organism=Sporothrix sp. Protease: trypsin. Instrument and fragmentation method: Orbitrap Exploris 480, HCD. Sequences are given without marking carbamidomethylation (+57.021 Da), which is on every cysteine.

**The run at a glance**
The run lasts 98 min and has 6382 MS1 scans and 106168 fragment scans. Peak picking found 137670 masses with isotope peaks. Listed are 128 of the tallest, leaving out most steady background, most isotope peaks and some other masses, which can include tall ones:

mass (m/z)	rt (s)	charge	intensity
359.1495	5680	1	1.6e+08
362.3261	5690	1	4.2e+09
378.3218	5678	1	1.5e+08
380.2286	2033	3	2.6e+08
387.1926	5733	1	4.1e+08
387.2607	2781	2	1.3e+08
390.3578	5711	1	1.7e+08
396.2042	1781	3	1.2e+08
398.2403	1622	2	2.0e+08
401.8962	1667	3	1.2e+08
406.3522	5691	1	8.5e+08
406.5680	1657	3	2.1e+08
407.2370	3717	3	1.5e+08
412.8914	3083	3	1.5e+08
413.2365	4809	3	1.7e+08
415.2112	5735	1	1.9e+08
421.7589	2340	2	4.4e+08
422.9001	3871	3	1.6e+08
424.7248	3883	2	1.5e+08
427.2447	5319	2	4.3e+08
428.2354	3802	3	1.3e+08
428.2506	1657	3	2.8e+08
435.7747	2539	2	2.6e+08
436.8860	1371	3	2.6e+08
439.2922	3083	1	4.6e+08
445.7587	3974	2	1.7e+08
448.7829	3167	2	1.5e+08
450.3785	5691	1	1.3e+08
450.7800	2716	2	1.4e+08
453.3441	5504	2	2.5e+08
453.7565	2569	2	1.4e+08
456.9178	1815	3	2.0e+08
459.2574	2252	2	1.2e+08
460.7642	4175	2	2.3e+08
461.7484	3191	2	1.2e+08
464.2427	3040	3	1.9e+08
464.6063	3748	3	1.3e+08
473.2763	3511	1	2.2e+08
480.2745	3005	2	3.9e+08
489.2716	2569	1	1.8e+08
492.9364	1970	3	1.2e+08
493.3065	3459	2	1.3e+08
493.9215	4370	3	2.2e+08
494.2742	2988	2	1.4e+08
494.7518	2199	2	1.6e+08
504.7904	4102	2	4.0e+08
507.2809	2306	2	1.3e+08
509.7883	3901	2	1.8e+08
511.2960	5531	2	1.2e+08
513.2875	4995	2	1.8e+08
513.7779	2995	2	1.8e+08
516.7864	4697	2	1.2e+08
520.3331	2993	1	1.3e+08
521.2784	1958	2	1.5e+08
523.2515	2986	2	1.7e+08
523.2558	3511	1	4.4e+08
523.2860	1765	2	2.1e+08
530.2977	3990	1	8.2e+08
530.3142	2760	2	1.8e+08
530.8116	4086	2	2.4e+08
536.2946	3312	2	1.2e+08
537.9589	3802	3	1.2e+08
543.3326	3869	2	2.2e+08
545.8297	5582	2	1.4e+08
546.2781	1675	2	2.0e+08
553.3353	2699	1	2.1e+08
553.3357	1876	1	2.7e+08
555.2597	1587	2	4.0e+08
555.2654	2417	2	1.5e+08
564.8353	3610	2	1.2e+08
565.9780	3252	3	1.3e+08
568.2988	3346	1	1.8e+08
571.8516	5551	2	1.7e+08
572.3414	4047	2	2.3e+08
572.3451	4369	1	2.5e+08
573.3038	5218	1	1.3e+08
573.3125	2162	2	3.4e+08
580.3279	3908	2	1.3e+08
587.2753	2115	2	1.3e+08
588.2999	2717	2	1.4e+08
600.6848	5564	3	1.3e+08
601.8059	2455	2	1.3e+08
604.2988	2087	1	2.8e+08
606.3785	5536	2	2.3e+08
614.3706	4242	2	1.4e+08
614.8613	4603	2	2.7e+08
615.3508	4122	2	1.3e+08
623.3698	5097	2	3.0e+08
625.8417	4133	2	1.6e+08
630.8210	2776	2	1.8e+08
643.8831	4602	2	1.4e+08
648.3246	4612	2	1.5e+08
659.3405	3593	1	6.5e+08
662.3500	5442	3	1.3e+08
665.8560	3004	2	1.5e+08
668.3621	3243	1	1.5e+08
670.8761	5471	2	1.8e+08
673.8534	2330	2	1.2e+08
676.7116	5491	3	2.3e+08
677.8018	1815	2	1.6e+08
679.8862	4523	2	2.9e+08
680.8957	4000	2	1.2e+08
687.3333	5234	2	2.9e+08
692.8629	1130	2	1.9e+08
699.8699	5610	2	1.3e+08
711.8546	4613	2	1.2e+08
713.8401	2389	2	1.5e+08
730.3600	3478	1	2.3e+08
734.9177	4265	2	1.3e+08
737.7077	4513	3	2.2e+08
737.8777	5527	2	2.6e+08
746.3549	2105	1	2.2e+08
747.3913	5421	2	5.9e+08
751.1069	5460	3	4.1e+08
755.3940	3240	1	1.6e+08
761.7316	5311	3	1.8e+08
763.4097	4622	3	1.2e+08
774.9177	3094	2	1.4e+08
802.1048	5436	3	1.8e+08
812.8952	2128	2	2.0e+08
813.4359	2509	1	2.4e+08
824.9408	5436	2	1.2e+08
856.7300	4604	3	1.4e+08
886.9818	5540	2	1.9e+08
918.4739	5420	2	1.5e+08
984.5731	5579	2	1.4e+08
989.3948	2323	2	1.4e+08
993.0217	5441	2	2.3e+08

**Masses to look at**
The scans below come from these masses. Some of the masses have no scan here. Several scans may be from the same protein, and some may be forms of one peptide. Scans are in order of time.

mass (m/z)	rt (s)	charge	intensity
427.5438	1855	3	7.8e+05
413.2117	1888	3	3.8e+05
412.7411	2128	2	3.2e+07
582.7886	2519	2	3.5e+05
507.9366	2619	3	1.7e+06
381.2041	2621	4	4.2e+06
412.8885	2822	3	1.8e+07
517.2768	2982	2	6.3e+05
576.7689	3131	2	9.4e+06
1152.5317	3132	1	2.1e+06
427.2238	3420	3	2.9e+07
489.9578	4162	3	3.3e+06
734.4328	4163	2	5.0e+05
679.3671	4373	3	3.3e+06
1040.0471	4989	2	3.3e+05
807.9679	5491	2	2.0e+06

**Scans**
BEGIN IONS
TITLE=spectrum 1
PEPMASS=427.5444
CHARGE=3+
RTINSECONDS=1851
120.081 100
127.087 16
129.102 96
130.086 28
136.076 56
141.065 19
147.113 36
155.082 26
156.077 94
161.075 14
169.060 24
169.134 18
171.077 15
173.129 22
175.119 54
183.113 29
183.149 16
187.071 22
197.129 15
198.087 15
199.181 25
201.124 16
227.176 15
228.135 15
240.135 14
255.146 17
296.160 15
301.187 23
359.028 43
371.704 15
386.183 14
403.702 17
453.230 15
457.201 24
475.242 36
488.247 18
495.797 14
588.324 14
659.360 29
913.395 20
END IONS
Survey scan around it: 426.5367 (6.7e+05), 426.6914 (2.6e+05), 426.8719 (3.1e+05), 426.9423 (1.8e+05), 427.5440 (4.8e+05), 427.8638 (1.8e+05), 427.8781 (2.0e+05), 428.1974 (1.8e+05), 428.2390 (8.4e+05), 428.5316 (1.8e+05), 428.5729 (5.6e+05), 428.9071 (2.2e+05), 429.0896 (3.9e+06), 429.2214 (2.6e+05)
Peak labels:
156.077 → y1
255.146 → y2
913.395 → b8
457.201 → b8^2+
120.081 → imm(F)
Sequences that fit:
  ERHDGGFNIVH, 0.40
  other, 0.60

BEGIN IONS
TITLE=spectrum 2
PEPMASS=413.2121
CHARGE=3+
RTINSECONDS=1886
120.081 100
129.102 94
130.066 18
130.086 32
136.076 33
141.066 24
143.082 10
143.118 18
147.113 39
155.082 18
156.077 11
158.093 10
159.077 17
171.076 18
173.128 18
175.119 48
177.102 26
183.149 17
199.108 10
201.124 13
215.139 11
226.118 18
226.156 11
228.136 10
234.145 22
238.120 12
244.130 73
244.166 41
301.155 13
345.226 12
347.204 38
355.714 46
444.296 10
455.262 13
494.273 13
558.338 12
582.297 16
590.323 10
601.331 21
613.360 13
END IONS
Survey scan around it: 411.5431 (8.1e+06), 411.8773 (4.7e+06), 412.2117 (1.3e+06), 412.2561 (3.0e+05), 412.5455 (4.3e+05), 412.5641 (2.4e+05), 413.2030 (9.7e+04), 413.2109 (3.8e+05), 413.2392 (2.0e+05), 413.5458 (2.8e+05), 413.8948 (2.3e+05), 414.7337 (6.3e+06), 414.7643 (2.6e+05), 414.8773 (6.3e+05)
Peak labels:
175.119 → y1
347.204 → y3
494.273 → y4
244.130 → b2
158.093 → y1-NH3
226.118 → b2-H2O
120.081 → imm(F)
Sequences that fit:
  KDAIDNSFATR, 0.65
  other, 0.35

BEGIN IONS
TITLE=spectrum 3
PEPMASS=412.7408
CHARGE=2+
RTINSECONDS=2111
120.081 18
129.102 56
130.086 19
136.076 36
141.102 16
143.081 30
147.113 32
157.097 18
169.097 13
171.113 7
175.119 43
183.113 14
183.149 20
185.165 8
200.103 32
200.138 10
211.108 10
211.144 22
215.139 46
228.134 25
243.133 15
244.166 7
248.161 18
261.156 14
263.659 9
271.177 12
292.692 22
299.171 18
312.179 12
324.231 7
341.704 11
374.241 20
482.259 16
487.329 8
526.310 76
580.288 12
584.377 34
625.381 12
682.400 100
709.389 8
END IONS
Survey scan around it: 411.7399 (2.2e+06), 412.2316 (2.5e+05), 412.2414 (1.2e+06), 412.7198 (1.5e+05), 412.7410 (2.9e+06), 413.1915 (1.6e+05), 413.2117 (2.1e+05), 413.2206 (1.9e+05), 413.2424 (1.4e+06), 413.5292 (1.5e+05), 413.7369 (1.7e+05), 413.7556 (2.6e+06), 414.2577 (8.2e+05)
Peak labels:
175.119 → y1
312.179 → y2
526.310 → y4
263.659 → y4^2+
625.381 → y5
682.400 → y6
341.704 → y6^2+
143.081 → b1
200.103 → b2
299.171 → b3
271.177 → a3
Sequences that fit:
  [+43.0058]-VGVITHR, 0.85
  other, 0.15

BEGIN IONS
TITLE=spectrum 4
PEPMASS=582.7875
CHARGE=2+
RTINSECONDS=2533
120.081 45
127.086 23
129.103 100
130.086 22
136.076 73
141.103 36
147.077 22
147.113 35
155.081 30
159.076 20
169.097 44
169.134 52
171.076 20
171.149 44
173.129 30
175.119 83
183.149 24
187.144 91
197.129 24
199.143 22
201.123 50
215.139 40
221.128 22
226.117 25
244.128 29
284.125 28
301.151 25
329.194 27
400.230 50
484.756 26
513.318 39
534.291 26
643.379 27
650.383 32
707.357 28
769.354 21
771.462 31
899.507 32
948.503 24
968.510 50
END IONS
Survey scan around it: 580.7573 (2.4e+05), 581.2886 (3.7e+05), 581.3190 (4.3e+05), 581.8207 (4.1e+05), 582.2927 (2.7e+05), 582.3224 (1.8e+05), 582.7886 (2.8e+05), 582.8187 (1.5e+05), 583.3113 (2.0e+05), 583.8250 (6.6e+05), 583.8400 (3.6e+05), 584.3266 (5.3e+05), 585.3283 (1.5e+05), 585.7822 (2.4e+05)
Peak labels:
175.119 → y1
707.357 → y7
948.503 → y10
Sequences that fit:
  DTGALAM[+15.9949]VTGGR, 0.25
  KAEEAADRM[+15.9949]K, 0.05
  other, 0.70

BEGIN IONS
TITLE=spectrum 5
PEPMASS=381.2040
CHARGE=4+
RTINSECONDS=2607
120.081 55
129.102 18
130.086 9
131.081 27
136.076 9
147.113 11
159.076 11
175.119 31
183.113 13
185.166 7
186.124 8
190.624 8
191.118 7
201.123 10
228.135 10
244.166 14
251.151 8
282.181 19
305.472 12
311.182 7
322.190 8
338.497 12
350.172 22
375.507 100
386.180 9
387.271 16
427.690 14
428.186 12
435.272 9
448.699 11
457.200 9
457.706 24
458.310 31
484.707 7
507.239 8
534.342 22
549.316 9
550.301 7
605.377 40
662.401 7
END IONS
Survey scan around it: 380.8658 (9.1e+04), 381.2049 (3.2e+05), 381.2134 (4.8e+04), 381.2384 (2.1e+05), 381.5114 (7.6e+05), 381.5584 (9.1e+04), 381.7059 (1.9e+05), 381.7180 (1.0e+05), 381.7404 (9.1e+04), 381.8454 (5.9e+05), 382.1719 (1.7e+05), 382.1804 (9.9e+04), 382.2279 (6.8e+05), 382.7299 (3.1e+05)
Peak labels:
147.113 → y1
550.301 → y10^2+
457.200 → b8^2+
129.102 → y1-H2O
130.086 → y1-NH3
120.081 → imm(F)
Sequences that fit:
  ERHDGGFNIVHLK, 0.90

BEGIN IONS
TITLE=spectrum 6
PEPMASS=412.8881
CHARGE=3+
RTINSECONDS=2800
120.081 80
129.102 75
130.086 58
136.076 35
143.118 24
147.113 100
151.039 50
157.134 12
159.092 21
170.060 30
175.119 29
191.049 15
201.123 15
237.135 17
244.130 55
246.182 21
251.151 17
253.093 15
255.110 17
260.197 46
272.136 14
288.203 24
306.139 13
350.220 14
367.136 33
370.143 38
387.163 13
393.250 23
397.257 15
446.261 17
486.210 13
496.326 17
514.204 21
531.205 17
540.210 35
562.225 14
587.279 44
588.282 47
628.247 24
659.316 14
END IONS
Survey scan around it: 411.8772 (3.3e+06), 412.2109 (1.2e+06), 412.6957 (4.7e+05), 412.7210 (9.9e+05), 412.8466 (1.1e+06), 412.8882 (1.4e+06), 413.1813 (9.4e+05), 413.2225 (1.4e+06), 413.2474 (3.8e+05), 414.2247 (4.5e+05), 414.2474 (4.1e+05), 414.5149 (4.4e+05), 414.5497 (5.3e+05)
Peak labels:
147.113 → y1
260.197 → y2
397.257 → y3
496.326 → y4
253.093 → b2
367.136 → b4
514.204 → b5
628.247 → b6
129.102 → y1-H2O
130.086 → y1-NH3
486.210 → a5
350.220 → internal IVH
120.081 → imm(F)
Sequences that fit:
  HDGGFNIVHLK, 0.99

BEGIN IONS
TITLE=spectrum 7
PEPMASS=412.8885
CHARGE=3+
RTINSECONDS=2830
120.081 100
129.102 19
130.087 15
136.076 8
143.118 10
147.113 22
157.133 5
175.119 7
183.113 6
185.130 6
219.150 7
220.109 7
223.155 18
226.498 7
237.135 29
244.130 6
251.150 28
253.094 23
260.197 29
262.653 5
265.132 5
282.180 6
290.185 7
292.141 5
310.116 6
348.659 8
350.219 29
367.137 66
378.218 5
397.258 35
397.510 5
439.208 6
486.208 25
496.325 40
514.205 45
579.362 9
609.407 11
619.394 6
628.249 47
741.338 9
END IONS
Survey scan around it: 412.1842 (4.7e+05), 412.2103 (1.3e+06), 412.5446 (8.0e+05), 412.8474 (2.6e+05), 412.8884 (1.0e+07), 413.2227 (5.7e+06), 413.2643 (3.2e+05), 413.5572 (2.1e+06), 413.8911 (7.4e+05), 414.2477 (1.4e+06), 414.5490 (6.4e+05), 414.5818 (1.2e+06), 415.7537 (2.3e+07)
Same precursor as scan 6. Recurring here: that scan's b2, b4, b5, b6, y1, y2, y3 and y4.
Peak labels:
147.113 → y1
260.197 → y2
397.258 → y3
496.325 → y4
609.407 → y5
253.094 → b2
310.116 → b3
367.137 → b4
514.205 → b5
628.249 → b6
741.338 → b7
129.102 → y1-H2O
130.087 → y1-NH3
486.208 → a5
223.155 → internal HL-CO
237.135 → internal VH
251.150 → internal HL
350.219 → internal IVH
120.081 → imm(F)
Sequences that fit:
  HDGGFNIVHLK, 0.99

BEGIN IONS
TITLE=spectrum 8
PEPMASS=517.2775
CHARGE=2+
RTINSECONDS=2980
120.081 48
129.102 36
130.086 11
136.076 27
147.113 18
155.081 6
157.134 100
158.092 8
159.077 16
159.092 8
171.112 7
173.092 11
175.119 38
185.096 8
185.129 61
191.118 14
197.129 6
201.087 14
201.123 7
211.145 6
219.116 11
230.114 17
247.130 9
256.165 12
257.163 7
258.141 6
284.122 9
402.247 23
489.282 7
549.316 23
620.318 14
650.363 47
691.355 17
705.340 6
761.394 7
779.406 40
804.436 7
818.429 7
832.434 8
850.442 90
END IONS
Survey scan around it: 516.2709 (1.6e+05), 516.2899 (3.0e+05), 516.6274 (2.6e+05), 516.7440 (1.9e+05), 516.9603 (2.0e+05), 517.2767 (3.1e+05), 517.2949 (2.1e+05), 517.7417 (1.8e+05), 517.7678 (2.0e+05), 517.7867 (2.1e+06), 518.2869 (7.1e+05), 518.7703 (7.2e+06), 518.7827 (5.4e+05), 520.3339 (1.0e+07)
Peak labels:
175.119 → y1
489.282 → y5
620.318 → y6
691.355 → y7
804.436 → y8
159.077 → b2
230.114 → b3
158.092 → y1-NH3
Sequences that fit:
  TGALAMVTGGR, 0.99

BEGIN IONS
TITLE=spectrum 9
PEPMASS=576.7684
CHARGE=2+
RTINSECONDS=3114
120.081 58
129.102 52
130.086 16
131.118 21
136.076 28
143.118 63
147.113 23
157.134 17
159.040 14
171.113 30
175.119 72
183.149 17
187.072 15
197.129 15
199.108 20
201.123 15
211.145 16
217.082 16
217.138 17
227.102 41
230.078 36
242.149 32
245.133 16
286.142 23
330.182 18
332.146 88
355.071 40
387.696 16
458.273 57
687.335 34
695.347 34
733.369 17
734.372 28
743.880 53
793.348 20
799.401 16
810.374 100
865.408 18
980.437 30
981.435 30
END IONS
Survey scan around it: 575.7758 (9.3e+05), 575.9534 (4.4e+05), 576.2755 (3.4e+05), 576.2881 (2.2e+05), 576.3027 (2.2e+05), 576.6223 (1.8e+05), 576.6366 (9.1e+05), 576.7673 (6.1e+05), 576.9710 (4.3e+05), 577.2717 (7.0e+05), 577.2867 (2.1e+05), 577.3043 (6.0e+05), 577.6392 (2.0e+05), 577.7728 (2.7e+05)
Peak labels:
175.119 → y1
695.347 → y6
810.374 → y7
159.040 → b1
230.078 → b2
793.348 → y7-NH3
120.081 → imm(F)
Sequences that fit:
  [+43.0058]-DAIDNSFATR, 0.85
  other, 0.15

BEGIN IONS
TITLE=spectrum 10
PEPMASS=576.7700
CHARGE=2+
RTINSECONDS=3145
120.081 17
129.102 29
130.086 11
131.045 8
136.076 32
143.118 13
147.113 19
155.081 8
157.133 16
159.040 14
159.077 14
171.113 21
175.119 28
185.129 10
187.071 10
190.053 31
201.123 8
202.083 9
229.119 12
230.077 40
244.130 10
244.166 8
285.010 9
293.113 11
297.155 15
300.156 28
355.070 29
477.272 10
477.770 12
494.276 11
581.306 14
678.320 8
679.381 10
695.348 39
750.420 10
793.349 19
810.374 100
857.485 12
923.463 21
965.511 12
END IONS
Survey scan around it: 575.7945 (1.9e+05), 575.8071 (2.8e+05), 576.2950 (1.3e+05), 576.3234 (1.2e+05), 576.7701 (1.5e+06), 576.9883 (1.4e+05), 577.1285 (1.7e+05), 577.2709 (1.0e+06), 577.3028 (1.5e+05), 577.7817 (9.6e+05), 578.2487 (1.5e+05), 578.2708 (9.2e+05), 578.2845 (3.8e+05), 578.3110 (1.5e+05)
Same precursor as scan 9. The peaks in common include scan 9's b1, b2, y1, y6 and y7.
Peak labels:
175.119 → y1
494.276 → y4
581.306 → y5
695.348 → y6
810.374 → y7
923.463 → y8
159.040 → b1
230.077 → b2
678.320 → y6-NH3
793.349 → y7-NH3
131.045 → a1
202.083 → a2
157.133 → internal AI-CO
185.129 → internal AI
201.123 → internal ID-CO
229.119 → internal ID
300.156 → internal AID
120.081 → imm(F)
Sequences that fit:
  [+43.0058]-DAIDNSFATR, 0.90

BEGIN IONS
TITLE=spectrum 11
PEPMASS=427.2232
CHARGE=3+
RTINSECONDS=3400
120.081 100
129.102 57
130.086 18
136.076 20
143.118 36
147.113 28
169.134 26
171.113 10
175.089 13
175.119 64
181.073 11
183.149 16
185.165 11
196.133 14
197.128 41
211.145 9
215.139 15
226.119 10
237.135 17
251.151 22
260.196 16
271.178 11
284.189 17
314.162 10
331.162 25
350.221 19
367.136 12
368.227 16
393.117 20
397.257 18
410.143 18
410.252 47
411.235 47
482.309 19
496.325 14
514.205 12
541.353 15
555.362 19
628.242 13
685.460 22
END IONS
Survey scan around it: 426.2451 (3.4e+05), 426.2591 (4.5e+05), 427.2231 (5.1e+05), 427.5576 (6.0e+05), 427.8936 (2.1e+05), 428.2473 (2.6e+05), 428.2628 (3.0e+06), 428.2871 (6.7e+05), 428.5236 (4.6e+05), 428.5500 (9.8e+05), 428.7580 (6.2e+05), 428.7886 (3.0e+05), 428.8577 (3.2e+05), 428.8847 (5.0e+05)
Relative to scan 7, this peptide measures about 43.00 Da heavier. Shared peaks include scan 7's y1, y2, y3 and y4. Shifted by that mass: scan 7's b4 to 410.143.
Peak labels:
147.113 → y1
260.196 → y2
397.257 → y3
496.325 → y4
181.073 → b1
410.143 → b4
129.102 → y1-H2O
130.086 → y1-NH3
350.221 → internal IVH
120.081 → imm(F)
Sequences that fit:
  [+43.0058]-HDGGFNIVHLK, 0.75
  other, 0.25

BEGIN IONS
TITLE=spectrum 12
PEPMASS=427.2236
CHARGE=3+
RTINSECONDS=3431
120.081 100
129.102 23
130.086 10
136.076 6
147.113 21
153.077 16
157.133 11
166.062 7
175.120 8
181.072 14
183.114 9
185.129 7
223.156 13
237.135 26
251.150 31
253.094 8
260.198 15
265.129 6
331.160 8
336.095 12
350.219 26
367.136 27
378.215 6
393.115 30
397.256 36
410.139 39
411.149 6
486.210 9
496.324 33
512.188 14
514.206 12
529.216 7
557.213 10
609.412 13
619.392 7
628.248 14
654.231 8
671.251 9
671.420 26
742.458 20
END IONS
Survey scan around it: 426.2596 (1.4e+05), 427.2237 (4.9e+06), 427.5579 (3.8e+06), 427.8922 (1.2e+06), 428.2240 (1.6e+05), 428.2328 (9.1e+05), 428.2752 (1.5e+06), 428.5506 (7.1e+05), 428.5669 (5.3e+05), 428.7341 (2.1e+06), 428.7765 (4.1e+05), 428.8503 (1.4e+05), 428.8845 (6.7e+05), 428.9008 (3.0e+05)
Compared with scan 7, the neutral mass is about 43.01 Da heavier. Shared peaks include that scan's y1, y2, y3, y4 and y5. Shifted by that mass: that scan's b4 to 410.139, b5 to 557.213, b6 to 671.251.
Peak labels:
147.113 → y1
260.198 → y2
397.256 → y3
496.324 → y4
609.412 → y5
181.072 → b1
410.139 → b4
557.213 → b5
671.251 → b6
129.102 → y1-H2O
130.086 → y1-NH3
654.231 → b6-NH3
153.077 → a1
529.216 → a5
223.156 → internal HL-CO
237.135 → internal VH
251.150 → internal HL
350.219 → internal IVH
120.081 → imm(F)
Sequences that fit:
  [+43.0058]-HDGGFNIVHLK, 0.75
  other, 0.25

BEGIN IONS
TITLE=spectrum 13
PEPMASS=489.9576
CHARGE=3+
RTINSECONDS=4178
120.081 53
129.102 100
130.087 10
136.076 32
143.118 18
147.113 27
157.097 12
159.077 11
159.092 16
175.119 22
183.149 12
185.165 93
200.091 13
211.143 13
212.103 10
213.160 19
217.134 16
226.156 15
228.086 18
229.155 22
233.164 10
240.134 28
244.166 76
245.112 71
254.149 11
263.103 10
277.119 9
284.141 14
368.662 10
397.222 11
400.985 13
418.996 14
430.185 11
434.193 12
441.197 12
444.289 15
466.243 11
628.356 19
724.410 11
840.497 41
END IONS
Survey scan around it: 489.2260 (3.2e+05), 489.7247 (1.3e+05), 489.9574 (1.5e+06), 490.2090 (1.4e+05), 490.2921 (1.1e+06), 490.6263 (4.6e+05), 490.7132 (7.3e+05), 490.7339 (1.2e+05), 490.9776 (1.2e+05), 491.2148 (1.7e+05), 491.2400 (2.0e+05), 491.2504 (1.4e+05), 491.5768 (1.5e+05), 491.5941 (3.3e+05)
Peak labels:
147.113 → y1
244.166 → y2
840.497 → y7
213.160 → b2
129.102 → y1-H2O
130.087 → y1-NH3
226.156 → y2-H2O
185.165 → a2
397.222 → internal PWI
159.092 → imm(W)
Sequences that fit:
  VIGTEKPWISLPK, 0.90

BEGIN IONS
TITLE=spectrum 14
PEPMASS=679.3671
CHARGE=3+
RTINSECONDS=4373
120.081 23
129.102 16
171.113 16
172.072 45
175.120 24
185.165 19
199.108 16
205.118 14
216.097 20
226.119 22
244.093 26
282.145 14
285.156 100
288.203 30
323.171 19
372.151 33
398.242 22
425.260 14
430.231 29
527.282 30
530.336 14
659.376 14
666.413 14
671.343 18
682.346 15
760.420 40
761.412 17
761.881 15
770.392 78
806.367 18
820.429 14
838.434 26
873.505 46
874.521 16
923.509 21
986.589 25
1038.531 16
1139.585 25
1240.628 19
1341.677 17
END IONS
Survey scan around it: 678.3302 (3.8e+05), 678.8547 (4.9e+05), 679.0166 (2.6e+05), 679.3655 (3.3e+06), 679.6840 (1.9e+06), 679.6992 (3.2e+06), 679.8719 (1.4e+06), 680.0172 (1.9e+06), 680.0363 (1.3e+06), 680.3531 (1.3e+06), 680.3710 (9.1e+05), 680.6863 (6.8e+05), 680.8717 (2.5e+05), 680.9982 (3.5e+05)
Peak labels:
175.120 → y1
288.203 → y2
425.260 → y3
666.413 → y5
923.509 → y7
1038.531 → y8
1139.585 → y9
1240.628 → y10
1341.677 → y11
671.343 → y11^2+
770.392 → y13^2+
172.072 → b2
285.156 → b3
398.242 → b4
761.881 → y13-NH3^2+
171.113 → internal GL
199.108 → internal PT
Sequences that fit:
  NGLLVPTTTTDQELQHLR, 0.99
Probable second peptide in the scan: NEQLLTELAQAK, charge 2, m/z 679.37; its peaks: b2 244.093, b3 372.151, y6 659.376, y7 760.420, y8 873.505, y9 986.589

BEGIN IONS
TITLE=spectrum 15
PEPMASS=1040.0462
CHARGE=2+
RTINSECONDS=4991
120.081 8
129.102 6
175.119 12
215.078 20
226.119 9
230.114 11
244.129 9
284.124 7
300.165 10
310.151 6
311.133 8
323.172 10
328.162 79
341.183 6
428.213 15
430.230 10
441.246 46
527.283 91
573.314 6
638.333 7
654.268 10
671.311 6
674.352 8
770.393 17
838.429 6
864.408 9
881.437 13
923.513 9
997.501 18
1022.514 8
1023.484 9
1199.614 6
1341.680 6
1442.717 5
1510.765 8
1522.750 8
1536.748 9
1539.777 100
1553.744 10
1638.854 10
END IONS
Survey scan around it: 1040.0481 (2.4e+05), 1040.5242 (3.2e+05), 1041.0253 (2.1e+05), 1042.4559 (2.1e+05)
Peak labels:
175.119 → y1
923.513 → y7
1341.680 → y11
1442.717 → y12
1539.777 → y13
770.393 → y13^2+
1638.854 → y14
215.078 → b2
328.162 → b3
441.246 → b4
1522.750 → y13-NH3
310.151 → b3-H2O
311.133 → b3-NH3
300.165 → a3
Sequences that fit:
  [+43.0058]-NGLLVPTTTTDQELQHLR, 0.35
  other, 0.65

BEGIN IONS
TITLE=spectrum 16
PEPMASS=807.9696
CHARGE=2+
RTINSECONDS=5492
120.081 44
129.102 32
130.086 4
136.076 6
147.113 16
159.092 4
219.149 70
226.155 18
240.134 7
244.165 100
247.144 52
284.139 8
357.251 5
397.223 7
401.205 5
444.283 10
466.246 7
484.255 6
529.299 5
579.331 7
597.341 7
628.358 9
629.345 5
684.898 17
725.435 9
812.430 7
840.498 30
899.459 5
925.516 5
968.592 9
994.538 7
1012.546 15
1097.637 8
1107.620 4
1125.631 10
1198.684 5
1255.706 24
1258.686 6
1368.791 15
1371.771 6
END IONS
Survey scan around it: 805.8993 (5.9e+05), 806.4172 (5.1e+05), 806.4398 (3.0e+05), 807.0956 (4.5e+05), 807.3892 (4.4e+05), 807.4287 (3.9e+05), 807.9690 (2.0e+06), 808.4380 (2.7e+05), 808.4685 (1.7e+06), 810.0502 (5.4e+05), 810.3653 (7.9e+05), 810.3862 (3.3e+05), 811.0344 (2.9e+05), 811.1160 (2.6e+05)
Relative to scan 13, the neutral mass is about 147.07 Da heavier. The peaks in common include that scan's y1, y2 and y7.
Peak labels:
147.113 → y1
244.165 → y2
357.251 → y3
444.283 → y4
840.498 → y7
968.592 → y8
1097.637 → y9
1198.684 → y10
1255.706 → y11
628.358 → y11^2+
1368.791 → y12
684.898 → y12^2+
247.144 → b2
1258.686 → b11
1371.771 → b12
129.102 → y1-H2O
130.086 → y1-NH3
226.155 → y2-H2O
725.435 → y6-H2O
219.149 → a2
284.139 → internal PW
397.223 → internal PWI
401.205 → internal IGTE
484.255 → internal PWIS
597.341 → internal PWISL
120.081 → imm(F)
159.092 → imm(W)
Sequences that fit:
  FVIGTEKPWISLPK, 0.99

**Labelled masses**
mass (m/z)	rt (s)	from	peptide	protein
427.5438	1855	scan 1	ERHDGGFNIVH (only a guess)	RPS4, if the peptide is right
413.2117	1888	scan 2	KDAIDNSFATR (uncertain)	RPS4, if the peptide is right
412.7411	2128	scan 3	[+43.0058]-VGVITHR	RPS4
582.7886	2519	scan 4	DTGALAM[+15.9949]VTGGR (only a guess)	RPS4, if the peptide is right
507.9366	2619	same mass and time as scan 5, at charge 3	ERHDGGFNIVHLK	RPS4
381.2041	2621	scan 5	ERHDGGFNIVHLK	RPS4
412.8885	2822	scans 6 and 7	HDGGFNIVHLK	RPS4
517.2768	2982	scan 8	TGALAMVTGGR	RPS4
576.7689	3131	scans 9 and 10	[+43.0058]-DAIDNSFATR	RPS4
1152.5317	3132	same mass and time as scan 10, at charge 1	[+43.0058]-DAIDNSFATR	RPS4
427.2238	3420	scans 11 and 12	[+43.0058]-HDGGFNIVHLK (uncertain)	RPS4, if the peptide is right
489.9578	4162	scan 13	VIGTEKPWISLPK	RPS4
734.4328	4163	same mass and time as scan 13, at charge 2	VIGTEKPWISLPK	RPS4
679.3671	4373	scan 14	NGLLVPTTTTDQELQHLR	TIF6
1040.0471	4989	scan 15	[+43.0058]-NGLLVPTTTTDQELQHLR (only a guess)	TIF6, if the peptide is right
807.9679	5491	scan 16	FVIGTEKPWISLPK	RPS4

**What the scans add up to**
- Scans 3, 5, 6, 7, 8, 9, 10, 13 and 16: 7 peptides of 40S ribosomal protein S4 (RPS4, A0ABP0C512, Sporothrix eucalyptigena). These scans cover residues 177-187, 192-221 and 226-239 of its 259 residues. Scans 1, 2, 4, 11 and 12 may belong here too.